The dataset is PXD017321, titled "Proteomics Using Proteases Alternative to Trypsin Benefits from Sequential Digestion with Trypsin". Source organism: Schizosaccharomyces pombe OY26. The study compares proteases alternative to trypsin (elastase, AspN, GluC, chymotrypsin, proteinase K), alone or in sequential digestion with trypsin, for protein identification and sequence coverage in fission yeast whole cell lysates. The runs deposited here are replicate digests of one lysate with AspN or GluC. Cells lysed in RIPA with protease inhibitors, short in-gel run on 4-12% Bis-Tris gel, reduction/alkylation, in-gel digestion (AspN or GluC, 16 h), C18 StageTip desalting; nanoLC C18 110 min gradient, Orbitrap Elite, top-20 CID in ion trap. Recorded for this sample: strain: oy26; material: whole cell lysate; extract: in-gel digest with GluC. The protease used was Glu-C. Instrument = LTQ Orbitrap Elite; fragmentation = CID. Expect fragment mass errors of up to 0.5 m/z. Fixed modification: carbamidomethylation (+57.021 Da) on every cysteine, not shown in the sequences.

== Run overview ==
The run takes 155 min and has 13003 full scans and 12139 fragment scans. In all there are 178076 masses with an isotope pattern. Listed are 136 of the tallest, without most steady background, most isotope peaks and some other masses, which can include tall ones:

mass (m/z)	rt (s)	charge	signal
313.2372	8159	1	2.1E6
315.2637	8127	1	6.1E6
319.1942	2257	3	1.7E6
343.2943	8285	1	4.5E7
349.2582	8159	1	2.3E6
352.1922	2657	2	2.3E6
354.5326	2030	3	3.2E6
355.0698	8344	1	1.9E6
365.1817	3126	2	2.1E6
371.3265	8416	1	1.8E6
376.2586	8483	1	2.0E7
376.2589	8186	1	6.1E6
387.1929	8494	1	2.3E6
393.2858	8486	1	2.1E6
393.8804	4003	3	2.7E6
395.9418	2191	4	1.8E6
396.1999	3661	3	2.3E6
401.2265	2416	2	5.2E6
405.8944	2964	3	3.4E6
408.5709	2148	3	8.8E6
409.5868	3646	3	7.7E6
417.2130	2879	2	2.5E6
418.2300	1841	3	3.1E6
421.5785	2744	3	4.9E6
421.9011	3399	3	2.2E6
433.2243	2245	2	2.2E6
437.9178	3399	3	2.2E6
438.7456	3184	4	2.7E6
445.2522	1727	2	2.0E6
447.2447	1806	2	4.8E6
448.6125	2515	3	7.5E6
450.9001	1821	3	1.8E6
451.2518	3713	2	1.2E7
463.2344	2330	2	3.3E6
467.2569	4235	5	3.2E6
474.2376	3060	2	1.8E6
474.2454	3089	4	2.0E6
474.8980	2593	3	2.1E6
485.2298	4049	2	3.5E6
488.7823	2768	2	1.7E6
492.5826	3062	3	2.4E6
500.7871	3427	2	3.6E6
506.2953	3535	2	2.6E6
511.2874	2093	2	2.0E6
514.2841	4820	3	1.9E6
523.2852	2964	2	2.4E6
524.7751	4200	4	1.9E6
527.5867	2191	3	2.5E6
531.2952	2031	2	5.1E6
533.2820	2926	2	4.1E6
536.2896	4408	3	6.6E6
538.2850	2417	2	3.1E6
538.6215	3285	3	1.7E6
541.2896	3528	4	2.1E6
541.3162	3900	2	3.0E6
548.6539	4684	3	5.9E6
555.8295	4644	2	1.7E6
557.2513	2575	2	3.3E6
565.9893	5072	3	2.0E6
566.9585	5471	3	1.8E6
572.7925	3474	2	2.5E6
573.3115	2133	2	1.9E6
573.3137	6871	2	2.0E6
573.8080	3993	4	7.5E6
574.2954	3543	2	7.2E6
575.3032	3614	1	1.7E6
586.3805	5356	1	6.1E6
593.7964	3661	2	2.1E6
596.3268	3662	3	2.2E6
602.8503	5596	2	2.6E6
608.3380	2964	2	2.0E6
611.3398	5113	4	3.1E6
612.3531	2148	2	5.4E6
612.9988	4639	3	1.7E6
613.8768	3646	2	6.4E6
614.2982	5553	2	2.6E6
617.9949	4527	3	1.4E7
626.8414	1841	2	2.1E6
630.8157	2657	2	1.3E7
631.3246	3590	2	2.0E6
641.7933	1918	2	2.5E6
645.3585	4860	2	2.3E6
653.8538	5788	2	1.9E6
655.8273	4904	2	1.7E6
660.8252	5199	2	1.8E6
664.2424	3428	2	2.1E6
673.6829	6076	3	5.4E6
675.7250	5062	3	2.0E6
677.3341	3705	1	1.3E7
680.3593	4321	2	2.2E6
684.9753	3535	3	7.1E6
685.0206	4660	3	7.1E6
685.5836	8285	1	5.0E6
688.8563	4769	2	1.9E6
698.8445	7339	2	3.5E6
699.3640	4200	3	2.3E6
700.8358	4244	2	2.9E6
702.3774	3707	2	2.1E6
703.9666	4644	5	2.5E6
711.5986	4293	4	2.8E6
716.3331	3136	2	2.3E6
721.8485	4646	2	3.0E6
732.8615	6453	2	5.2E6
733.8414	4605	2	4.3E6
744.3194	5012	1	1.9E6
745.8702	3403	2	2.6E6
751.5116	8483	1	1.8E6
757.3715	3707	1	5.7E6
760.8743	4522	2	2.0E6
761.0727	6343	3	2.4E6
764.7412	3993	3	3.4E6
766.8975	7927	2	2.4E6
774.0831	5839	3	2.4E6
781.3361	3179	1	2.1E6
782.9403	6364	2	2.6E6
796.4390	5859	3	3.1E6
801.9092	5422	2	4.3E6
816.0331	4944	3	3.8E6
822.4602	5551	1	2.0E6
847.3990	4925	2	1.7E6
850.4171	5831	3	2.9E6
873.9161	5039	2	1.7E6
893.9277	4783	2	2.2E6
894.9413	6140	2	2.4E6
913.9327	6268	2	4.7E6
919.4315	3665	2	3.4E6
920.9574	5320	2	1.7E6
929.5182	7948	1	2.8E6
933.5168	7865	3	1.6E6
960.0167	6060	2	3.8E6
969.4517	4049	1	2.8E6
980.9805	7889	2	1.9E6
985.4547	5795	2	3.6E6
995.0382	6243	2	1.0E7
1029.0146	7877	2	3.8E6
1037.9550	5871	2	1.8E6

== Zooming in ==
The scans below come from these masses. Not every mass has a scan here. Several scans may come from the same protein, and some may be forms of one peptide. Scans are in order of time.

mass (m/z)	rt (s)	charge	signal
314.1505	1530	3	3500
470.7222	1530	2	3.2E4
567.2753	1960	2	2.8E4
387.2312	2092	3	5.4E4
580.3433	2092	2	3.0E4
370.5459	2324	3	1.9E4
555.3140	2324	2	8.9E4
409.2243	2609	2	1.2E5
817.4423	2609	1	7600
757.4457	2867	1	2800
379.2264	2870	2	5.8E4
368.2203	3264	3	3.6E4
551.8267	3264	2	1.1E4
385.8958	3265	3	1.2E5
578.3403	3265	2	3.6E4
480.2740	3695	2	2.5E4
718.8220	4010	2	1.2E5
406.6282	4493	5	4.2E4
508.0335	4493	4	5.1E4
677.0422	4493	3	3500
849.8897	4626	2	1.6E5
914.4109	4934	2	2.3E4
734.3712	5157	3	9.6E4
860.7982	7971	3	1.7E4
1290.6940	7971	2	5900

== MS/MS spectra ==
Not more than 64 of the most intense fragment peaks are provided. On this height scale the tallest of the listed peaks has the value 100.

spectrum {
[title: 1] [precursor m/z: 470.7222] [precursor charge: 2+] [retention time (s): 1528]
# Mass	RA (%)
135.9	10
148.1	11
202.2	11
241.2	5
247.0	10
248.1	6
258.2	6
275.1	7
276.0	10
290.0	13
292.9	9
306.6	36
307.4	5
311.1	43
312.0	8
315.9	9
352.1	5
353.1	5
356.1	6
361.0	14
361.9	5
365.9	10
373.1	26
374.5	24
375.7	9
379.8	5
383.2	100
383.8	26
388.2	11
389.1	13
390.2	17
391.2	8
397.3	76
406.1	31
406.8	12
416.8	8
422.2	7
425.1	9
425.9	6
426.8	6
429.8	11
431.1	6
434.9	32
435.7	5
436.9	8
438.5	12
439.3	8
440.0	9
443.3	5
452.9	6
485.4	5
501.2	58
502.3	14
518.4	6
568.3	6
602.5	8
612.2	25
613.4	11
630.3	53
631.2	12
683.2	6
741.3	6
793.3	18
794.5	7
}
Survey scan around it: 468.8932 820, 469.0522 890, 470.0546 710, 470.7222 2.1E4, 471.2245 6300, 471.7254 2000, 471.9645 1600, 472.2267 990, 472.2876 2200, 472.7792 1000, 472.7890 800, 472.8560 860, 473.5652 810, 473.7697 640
Candidate sequences:
  TRDKEYE	near certain
Peaks accounted for:
y1 148.1
y2 311.1
y3 440.0
y4 568.3
y5 683.2
b2 258.2
b3 373.1
b4 501.2
b5 630.3
b6 793.3
b6(2+) 397.3
y3-H2O 422.2
b2-NH3 241.2
b3-NH3 356.1
b5-H2O 612.2
Imm-Y 135.9
b4 13C 502.3
b5-H2O 13C 613.4
b5 13C 631.2
b6 13C 794.5

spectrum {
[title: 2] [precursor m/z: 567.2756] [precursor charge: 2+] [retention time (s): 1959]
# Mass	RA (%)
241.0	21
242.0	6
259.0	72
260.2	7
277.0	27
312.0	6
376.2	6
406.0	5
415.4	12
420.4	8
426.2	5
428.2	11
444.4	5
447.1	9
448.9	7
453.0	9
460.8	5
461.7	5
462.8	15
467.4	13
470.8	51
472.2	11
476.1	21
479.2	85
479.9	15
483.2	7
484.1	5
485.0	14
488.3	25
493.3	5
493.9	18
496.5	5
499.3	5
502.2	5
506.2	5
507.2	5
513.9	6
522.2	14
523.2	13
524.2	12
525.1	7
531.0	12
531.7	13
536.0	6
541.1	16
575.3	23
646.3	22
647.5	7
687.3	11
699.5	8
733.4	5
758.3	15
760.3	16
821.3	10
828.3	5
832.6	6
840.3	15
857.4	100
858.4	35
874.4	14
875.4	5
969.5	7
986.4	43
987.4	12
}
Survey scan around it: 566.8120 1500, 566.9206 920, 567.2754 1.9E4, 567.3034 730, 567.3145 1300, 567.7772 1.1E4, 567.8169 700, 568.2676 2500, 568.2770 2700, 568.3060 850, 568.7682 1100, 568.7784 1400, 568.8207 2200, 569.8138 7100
Candidate sequences:
  ASTNNAKAVEE	near certain
Peaks accounted for:
y2 277.0
y3 376.2
y4 447.1
y5 575.3
y6 646.3
y7 760.3
y8 874.4
y10(2+) 531.7
b7 687.3
b8 758.3
b9 857.4
b10 986.4
b10(2+) 493.9
y2-H2O 259.0
y9-H2O(2+) 479.2
b9-NH3 840.3
b10-NH3 969.5
y9(2+) or b5 488.3
b9 13C 858.4
y8 13C 875.4
b10 13C 987.4

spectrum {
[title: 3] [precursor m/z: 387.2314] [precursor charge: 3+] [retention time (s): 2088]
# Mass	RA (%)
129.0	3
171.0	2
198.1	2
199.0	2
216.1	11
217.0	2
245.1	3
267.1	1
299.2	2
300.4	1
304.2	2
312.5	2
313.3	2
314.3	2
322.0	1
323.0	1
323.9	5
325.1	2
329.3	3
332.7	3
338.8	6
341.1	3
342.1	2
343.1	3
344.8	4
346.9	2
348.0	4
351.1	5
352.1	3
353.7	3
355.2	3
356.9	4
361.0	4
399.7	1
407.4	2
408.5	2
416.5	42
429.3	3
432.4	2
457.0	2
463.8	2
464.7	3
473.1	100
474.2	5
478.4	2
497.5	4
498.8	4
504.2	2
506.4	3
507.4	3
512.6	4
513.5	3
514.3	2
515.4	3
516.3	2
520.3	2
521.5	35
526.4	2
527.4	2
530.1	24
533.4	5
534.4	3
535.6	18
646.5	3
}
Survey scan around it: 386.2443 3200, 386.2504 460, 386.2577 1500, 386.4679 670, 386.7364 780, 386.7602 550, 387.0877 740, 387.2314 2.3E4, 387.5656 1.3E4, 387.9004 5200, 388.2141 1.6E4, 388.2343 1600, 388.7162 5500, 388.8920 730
Candidate sequences:
  TNLGKLTKRE	near certain
Peaks accounted for:
y2 304.2
y3 432.4
y4 533.4
y5 646.5
y7(2+) 416.5
y8(2+) 473.1
y9(2+) 530.1
b2 216.1
b3 329.3

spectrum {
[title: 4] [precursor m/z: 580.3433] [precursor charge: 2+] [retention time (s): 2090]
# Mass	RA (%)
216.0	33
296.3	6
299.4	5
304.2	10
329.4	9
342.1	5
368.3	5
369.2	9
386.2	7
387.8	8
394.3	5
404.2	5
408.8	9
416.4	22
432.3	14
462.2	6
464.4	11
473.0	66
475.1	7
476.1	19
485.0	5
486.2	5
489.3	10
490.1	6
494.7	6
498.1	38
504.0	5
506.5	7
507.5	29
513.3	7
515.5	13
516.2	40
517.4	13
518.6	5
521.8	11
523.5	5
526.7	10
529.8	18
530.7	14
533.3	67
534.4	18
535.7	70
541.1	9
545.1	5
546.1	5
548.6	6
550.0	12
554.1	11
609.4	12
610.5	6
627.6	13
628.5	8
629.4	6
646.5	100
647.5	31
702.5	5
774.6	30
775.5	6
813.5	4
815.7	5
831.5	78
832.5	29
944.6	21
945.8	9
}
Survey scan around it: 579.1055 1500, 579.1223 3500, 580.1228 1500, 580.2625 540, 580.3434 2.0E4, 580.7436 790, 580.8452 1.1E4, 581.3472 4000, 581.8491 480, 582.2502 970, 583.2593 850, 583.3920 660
The same neutral mass as scan 3, in a different charge state and at about the same time. The peaks in common include scan 3's b2, y2, y3, y4, y5, y7(2+), y8(2+) and y9(2+).
Candidate sequences:
  TNLGKLTKRE	near certain
Peaks accounted for:
y2 304.2
y3 432.3
y4 533.3
y5 646.5
y6 774.6
y6(2+) 387.8
y7 831.5
y7(2+) 416.4
y8 944.6
y8(2+) 473.0
y9(2+) 529.8
b2 216.0
b4 386.2
y7-H2O 813.5
b4-H2O 368.3
b4-NH3 369.2
b6-H2O 609.4
y4 13C 534.4
y5 13C 647.5
y6 13C 775.5
y7 13C 832.5
y8 13C 945.8

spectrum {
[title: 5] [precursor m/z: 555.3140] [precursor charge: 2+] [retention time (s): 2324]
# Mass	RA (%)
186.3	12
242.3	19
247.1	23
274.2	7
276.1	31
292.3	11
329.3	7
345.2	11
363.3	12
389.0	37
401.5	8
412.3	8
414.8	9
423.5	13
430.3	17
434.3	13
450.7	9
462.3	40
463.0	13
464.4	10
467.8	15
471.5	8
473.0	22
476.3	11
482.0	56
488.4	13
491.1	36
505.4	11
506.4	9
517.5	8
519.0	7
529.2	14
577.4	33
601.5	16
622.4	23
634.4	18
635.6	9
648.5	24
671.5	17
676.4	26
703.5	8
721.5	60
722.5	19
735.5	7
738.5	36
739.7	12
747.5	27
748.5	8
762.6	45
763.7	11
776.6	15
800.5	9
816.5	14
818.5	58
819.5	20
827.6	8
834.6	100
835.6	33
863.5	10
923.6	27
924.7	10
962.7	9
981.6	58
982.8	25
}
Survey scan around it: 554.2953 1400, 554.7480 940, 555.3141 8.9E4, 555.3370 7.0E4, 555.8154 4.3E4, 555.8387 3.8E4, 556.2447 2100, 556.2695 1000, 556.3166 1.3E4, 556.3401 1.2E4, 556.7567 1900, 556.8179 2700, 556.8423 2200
Candidate sequences:
  KYAAVTKTVE	near certain
Peaks accounted for:
y2 247.1
y4 476.3
y5 577.4
y6 676.4
y7 747.5
y8 818.5
y9 981.6
b2 292.3
b3 363.3
b4 434.3
b6 634.4
b7 762.6
b8 863.5
b9 962.7
b9(2+) 482.0
y8-H2O 800.5
b2-H2O 274.2
b3-H2O 345.2
a5 505.4
y7 13C 748.5
b7 13C 763.7
y8 13C 819.5
y9 13C 982.8

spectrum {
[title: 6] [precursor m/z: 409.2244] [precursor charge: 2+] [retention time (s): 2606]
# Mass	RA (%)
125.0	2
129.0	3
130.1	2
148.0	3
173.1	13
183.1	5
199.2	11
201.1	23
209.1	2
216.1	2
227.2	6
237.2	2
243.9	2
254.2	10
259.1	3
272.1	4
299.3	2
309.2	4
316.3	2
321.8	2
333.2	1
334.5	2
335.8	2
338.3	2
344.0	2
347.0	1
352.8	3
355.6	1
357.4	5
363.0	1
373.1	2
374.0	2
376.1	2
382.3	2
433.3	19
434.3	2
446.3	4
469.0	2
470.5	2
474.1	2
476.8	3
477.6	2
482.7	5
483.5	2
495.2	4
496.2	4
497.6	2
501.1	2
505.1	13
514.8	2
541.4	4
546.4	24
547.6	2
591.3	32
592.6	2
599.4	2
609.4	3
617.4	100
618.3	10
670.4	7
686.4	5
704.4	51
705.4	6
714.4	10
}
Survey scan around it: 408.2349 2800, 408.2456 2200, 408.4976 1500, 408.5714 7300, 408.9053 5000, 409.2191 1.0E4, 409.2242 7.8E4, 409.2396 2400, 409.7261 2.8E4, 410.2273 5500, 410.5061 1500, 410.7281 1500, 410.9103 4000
Candidate sequences:
  ISAIREE	near certain
Peaks accounted for:
y1 148.0
y3 433.3
y4 546.4
y5 617.4
y5(2+) 309.2
y6 704.4
y6(2+) 352.8
b2 201.1
b3 272.1
b5 541.4
b6 670.4
y2-H2O 259.1
y6-H2O 686.4
b2-H2O 183.1
b3-H2O 254.2
a2 173.1
a4 357.4
y3 13C 434.3
y5 13C 618.3
y6 13C 705.4

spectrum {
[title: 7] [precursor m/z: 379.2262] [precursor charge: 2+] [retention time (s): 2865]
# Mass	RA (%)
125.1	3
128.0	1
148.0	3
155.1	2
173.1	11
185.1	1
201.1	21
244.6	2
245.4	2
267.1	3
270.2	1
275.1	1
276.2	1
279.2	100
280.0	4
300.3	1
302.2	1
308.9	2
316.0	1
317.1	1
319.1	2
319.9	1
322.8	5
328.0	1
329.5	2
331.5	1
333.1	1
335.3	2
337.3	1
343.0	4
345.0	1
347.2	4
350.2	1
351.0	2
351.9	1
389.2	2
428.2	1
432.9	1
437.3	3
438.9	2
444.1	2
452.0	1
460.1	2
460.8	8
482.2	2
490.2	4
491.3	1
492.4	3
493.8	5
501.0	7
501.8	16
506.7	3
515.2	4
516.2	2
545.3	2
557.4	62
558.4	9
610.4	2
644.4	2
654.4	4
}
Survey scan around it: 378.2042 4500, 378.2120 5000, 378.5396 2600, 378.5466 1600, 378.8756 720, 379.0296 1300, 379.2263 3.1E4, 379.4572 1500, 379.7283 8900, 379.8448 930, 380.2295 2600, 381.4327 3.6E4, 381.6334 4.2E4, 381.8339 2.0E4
Candidate sequences:
  LSPLAKE	near certain
Peaks accounted for:
y1 148.0
y3 347.2
y5 557.4
y5(2+) 279.2
y6 644.4
y6(2+) 322.8
b2 201.1
a2 173.1
y5 13C 558.4

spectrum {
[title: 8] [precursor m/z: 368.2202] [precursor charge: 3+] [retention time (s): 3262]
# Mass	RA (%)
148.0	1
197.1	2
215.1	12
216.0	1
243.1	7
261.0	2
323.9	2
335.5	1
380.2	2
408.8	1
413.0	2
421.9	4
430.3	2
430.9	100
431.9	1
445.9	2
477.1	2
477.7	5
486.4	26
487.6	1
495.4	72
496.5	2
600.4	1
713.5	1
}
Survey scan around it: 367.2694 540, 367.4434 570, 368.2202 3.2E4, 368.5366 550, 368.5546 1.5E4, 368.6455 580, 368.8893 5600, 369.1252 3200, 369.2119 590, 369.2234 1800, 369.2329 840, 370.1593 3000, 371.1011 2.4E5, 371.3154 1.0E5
Candidate sequences:
  LETLRTKLE	near certain
Peaks accounted for:
y7(2+) 430.9
y8(2+) 495.4
y8-H2O(2+) 486.4
b7-H2O(2+) 413.0
a2 215.1

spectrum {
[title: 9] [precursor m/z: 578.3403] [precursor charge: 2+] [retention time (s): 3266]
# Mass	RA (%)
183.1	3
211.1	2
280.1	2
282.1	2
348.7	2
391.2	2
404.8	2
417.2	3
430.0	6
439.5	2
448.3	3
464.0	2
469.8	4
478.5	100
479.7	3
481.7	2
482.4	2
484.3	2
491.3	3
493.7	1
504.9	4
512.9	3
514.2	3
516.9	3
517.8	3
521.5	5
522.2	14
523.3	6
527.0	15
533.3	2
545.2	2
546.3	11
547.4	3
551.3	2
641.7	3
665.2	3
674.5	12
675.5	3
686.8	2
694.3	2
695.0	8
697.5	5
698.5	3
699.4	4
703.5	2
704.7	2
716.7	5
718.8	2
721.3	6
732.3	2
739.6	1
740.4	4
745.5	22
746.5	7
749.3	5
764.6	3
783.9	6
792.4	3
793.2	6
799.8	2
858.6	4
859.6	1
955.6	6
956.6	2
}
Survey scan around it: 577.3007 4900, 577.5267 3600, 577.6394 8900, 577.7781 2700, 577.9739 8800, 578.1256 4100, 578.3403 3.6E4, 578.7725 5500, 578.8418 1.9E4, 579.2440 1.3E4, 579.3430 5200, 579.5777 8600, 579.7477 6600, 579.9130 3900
Against scan 7, this peptide measures about 398.23 Da heavier. Shifted by that mass, divided by the ion's charge: scan 7's y1 to 546.3 (y4 here), y3 to 745.5 (y6 here), y5 to 955.6 (y8 here), y5(2+) to 478.5 (y8(2+) here), y6(2+) to 522.2 (y9(2+) here).
Candidate sequences:
  LSPLAKERLE	near certain
Peaks accounted for:
y3 417.2
y4 546.3
y5 674.5
y6 745.5
y7 858.6
y7(2+) 430.0
y8 955.6
y8(2+) 478.5
y9(2+) 522.2
b5 482.4
b2-H2O 183.1
y4 13C 547.4
y5 13C 675.5
y6 13C 746.5
y7 13C 859.6
y8 13C 956.6

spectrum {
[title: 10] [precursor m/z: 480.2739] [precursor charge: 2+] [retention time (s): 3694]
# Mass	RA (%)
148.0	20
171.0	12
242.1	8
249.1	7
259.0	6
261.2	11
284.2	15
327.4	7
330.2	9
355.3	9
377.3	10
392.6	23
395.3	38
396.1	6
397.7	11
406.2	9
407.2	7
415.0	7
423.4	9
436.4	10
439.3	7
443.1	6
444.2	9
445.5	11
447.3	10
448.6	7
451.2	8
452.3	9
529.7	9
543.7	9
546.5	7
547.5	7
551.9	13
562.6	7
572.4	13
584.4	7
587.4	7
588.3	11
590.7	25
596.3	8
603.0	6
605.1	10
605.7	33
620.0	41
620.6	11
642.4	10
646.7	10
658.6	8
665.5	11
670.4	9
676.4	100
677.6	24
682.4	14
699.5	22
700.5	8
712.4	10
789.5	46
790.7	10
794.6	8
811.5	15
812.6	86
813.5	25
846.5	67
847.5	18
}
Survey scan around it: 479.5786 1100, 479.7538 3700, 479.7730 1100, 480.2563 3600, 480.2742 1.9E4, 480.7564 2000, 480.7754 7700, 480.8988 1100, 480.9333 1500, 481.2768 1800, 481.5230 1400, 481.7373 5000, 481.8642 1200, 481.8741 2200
Candidate sequences:
  IGIAKSELE	near certain
Peaks accounted for:
y2 261.2
y6 676.4
y7 789.5
y7(2+) 395.3
y8 846.5
b3 284.2
b4 355.3
b7 699.5
b8 812.6
y5-H2O 587.4
b7-NH3 682.4
b8-H2O 794.6
y6 13C 677.6
b7 13C 700.5
b8 13C 813.5
y8 13C 847.5

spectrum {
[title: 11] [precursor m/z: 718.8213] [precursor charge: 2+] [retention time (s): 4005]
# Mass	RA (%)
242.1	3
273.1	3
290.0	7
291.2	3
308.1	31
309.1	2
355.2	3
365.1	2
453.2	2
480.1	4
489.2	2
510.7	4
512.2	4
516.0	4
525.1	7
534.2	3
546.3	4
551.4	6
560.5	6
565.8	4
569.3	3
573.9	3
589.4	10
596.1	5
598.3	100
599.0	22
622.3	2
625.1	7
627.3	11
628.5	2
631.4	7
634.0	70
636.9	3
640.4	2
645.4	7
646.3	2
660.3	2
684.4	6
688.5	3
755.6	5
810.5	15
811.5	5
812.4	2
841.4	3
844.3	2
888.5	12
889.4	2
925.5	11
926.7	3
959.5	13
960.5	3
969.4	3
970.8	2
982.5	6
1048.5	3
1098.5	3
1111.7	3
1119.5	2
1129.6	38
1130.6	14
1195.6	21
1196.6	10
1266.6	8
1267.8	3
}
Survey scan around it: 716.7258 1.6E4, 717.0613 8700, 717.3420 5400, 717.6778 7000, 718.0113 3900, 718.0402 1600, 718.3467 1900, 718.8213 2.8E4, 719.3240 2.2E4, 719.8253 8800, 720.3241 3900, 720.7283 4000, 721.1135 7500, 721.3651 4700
Candidate sequences:
  AVAPEKDVDGFCE	near certain
Peaks accounted for:
y2 308.1
y4 512.2
y5 627.3
y7 841.4
y8 969.4
y9 1098.5
y10 1195.6
y10(2+) 598.3
y11 1266.6
y11(2+) 634.0
b3 242.1
b8 810.5
b9 925.5
b10 982.5
b11 1129.6
y10-H2O(2+) 589.4
b11-H2O 1111.7
y5 13C 628.5
b8 13C 811.5
b9 13C 926.7
b11 13C 1130.6
y10 13C 1196.6
y11 13C 1267.8

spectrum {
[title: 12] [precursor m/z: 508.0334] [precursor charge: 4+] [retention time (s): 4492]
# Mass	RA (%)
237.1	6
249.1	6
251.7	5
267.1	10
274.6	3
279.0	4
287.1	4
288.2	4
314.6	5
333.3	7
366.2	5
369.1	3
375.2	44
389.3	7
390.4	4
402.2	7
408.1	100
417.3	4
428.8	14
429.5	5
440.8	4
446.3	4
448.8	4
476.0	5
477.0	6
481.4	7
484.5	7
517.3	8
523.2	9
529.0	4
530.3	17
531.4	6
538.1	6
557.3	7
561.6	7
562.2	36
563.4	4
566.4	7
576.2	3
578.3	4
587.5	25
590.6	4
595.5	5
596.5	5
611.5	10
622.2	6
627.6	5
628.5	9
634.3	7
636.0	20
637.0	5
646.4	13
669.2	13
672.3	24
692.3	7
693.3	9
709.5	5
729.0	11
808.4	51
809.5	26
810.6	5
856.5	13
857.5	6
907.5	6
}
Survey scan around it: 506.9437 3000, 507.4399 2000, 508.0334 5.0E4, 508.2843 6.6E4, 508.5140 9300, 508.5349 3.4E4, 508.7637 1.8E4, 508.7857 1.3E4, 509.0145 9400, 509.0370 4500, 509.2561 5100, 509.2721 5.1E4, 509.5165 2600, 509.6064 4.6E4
Candidate sequences:
  FRLLYDVHEPIEKKIE	near certain
Peaks accounted for:
y4 517.3
y5 646.4
y7 856.5
y7(2+) 428.8
y9(2+) 562.2
y9(3+) 375.2
y10(2+) 611.5
y10(3+) 408.1
y11(2+) 669.2
b3 417.3
b4 530.3
b6 808.4
b7 907.5
b8(2+) 523.2
b9(2+) 587.5
b10(2+) 636.0
b11(2+) 692.3
b2-NH3 287.1
b4 13C 531.4
b6 13C 809.5
y7 13C 857.5

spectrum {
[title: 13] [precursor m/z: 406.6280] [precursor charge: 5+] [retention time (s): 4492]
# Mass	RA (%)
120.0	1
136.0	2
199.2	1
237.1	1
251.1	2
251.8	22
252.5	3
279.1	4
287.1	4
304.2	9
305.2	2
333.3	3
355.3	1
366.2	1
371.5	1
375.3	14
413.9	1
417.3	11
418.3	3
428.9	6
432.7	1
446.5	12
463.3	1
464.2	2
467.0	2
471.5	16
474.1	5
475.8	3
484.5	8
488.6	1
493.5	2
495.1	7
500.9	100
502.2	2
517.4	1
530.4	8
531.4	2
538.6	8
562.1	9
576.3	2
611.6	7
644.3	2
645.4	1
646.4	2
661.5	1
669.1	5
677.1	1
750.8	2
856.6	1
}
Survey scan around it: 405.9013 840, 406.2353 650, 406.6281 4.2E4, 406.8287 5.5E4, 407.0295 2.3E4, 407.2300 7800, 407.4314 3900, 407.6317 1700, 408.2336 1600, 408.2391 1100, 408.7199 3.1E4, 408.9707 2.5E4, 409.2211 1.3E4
The same neutral mass as scan 12, at another charge and at about the same time. Recurring here: that scan's b3, b4, y7(2+), y9(2+), y9(3+), y10(2+) and y11(2+).
Candidate sequences:
  FRLLYDVHEPIEKKIE	near certain
Peaks accounted for:
y7(2+) 428.9
y9(2+) 562.1
y9(3+) 375.3
y10(2+) 611.6
y11(2+) 669.1
y11(3+) 446.5
y12(3+) 500.9
y13(3+) 538.6
y14(3+) 576.3
b2 304.2
b3 417.3
b4 530.4
y8-H2O(2+) 484.5
b2-NH3 287.1
Imm-Y 136.0
b3 13C 418.3
b4 13C 531.4

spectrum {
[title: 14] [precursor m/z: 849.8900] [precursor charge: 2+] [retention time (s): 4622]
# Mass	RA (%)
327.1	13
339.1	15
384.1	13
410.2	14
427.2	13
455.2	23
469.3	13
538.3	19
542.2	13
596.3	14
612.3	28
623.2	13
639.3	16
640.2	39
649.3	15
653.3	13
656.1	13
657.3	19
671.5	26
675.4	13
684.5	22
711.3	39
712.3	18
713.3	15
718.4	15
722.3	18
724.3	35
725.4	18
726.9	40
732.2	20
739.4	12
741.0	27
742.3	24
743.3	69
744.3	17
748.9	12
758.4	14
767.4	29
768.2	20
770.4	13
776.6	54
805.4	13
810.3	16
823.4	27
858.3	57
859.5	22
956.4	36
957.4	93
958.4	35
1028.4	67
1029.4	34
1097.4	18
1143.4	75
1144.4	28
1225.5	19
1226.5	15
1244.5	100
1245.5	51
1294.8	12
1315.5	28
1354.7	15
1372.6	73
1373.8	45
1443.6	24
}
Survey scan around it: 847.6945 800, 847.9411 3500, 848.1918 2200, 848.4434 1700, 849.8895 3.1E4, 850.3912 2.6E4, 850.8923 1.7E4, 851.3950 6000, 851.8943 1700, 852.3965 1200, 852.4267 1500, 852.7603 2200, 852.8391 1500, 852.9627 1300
Candidate sequences:
  ALAAGATDAVDSNHWAE	near certain
Peaks accounted for:
y4 542.2
y5 656.1
y6 743.3
y7 858.3
y8 957.4
y9 1028.4
y10 1143.4
y11 1244.5
y12 1315.5
y13 1372.6
y14 1443.6
y14(2+) 722.3
b4 327.1
b5 384.1
b6 455.2
b8 671.5
b9 742.3
b11 956.4
b15(2+) 741.0
b16(2+) 776.6
b7-H2O 538.3
b8-H2O 653.3
b9-H2O 724.3
b10-H2O 823.4
a6 427.2
b9-H2O 13C 725.4
y6 13C 744.3
y7 13C 859.5
y8 13C 958.4
y9 13C 1029.4
y10 13C 1144.4
y11 13C 1245.5
y13 13C 1373.8

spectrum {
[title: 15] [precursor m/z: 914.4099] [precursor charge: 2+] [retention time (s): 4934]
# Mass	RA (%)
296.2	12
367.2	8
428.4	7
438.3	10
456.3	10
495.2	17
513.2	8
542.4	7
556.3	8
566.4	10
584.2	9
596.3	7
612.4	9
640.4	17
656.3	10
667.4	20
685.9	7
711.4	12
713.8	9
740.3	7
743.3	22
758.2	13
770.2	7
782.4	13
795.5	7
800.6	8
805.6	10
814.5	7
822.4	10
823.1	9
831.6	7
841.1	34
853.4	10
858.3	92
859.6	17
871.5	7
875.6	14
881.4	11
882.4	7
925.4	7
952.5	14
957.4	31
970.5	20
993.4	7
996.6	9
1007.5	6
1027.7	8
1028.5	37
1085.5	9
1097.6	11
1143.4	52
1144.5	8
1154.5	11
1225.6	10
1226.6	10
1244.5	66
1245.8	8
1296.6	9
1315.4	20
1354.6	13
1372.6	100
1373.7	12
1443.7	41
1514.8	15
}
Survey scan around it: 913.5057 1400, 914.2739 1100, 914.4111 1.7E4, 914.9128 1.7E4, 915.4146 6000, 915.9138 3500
Against scan 14, this peptide measures about 129.04 Da heavier. The peaks in common include scan 14's y7, y8, y9, y10, y11, y12, y13 and y14. Moved by the same mass: that scan's b4 to 456.3 (b5 here), b5 to 513.2 (b6 here), b8 to 800.6 (b9 here), b9 to 871.5 (b10 here), b11 to 1085.5 (b12 here).
Candidate sequences:
  EALAAGATDAVDSNHWAE	near certain
Peaks accounted for:
y4 542.4
y5 656.3
y6 743.3
y7 858.3
y8 957.4
y9 1028.5
y10 1143.4
y11 1244.5
y12 1315.4
y13 1372.6
y14 1443.7
y15 1514.8
y15(2+) 758.2
y16(2+) 814.5
b5 456.3
b6 513.2
b9 800.6
b10 871.5
b11 970.5
b12 1085.5
y11-H2O 1226.6
y13-H2O 1354.6
b3-H2O 296.2
b4-H2O 367.2
b5-H2O 438.3
b6-H2O 495.2
b7-H2O 566.4
b8-H2O 667.4
b9-H2O 782.4
b10-H2O 853.4
b11-H2O 952.5
b13-H2O 1154.5
a5 428.4
a7 556.3
b16(2+) or y16-H2O(2+) 805.6
b17(2+) or y17-H2O(2+) 841.1
y13 13C 1373.7

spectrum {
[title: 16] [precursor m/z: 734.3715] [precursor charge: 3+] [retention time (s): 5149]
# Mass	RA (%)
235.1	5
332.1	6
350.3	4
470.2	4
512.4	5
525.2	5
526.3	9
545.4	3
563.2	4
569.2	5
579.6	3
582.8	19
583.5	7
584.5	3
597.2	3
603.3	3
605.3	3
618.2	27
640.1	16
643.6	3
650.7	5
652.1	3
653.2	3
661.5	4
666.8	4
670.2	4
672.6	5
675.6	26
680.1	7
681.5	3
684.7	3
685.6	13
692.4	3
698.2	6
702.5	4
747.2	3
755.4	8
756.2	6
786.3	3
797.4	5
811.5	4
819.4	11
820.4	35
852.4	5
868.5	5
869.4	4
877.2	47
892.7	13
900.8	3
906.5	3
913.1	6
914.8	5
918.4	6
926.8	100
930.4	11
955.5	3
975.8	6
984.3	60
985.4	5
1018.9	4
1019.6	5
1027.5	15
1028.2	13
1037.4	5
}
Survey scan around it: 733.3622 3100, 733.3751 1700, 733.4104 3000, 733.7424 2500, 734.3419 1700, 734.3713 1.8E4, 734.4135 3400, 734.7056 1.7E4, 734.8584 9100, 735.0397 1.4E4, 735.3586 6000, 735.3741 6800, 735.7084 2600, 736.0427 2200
Candidate sequences:
  GGKGALGVARALINACENVDSE	near certain
Peaks accounted for:
y2 235.1
y3 350.3
y5 563.2
y6 692.4
y7 852.4
y9 1037.4
b12(2+) 526.3
b13(2+) 582.8
b14(2+) 640.1
b15(2+) 675.6
b16(2+) 755.4
b17(2+) 820.4
b18(2+) 877.2
b19(2+) 926.8
b19(3+) 618.2
b20(2+) 984.3
b21(2+) 1027.5
b21(3+) 685.6

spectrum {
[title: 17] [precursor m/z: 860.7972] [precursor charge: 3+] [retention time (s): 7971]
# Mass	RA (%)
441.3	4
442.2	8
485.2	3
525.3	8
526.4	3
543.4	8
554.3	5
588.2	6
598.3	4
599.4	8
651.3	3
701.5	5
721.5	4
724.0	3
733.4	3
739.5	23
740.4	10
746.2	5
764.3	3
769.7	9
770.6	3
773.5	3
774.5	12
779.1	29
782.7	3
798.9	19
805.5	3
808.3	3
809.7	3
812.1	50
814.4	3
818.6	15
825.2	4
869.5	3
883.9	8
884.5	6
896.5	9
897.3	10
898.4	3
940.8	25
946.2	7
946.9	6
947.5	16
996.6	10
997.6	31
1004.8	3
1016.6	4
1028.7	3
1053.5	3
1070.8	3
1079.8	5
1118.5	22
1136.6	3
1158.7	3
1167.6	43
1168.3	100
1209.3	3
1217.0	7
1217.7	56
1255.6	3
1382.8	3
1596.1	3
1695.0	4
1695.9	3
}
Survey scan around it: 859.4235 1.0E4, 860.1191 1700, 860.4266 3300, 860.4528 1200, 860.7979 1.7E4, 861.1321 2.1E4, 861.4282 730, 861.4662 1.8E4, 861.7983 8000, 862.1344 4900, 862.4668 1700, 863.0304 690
Candidate sequences:
  VASAITPVPGSVGPMTVAMLLQNVVE	very likely
Peaks accounted for:
y5 588.2
y6 701.5
y7 814.4
y9 1016.6
b6 543.4
b8 739.5
b12 1079.8
b13 1136.6
b16(2+) 733.4
b19(2+) 883.9
b20(2+) 940.8
b23(2+) 1118.5
b24(2+) 1167.6
b6-H2O 525.3
b8-H2O 721.5
b24-H2O(2+) 1158.7
b18(2+) or b9-H2O 818.6
b6-H2O 13C 526.4
b8 13C 740.4

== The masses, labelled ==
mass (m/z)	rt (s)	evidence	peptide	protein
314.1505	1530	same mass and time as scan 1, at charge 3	TRDKEYE	SPAC9E9.04
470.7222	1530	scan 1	TRDKEYE	SPAC9E9.04
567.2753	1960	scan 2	ASTNNAKAVEE	SPAC9E9.04
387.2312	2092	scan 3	TNLGKLTKRE	SPBC839.16
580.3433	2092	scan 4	TNLGKLTKRE	SPBC839.16
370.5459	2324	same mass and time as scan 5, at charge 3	KYAAVTKTVE	SPAC9E9.04
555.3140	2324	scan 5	KYAAVTKTVE	SPAC9E9.04
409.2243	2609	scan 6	ISAIREE	SPBC839.16
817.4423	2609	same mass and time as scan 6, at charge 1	ISAIREE	SPBC839.16
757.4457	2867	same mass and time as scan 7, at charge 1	LSPLAKE	SPBC839.16
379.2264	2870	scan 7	LSPLAKE	SPBC839.16
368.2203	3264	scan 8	LETLRTKLE	SPAC9E9.04
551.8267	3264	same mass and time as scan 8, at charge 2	LETLRTKLE	SPAC9E9.04
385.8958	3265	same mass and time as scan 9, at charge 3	LSPLAKERLE	SPBC839.16
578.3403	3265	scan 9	LSPLAKERLE	SPBC839.16
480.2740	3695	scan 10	IGIAKSELE	SPBC839.16
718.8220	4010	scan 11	AVAPEKDVDGFCE	SPBC839.16
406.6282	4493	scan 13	FRLLYDVHEPIEKKIE	SPBC839.16
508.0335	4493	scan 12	FRLLYDVHEPIEKKIE	SPBC839.16
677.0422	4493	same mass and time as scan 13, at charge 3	FRLLYDVHEPIEKKIE	SPBC839.16
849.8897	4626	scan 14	ALAAGATDAVDSNHWAE	SPBC839.16
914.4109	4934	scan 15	EALAAGATDAVDSNHWAE	SPBC839.16
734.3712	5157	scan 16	GGKGALGVARALINACENVDSE	SPBC839.16
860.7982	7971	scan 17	VASAITPVPGSVGPMTVAMLLQNVVE	SPBC839.16
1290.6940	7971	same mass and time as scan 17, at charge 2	VASAITPVPGSVGPMTVAMLLQNVVE	SPBC839.16

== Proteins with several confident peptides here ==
- Scans 1, 2, 5 and 8: 4 peptides of Uncharacterized protein C9E9.04 (SPAC9E9.04, O14290). These scans cover residues 143-169 and 174-183 of its 188 residues.
- Scans 3, 4, 6, 7, 9, 10, 11, 12, 13, 14, 15, 16 and 17: 11 peptides of C-1-tetrahydrofolate synthase, cytoplasmic (SPBC839.16, Q8WZJ7). These scans cover residues 113-135, 260-285, 332-340, 769-830 and 844-853 of its 937 residues.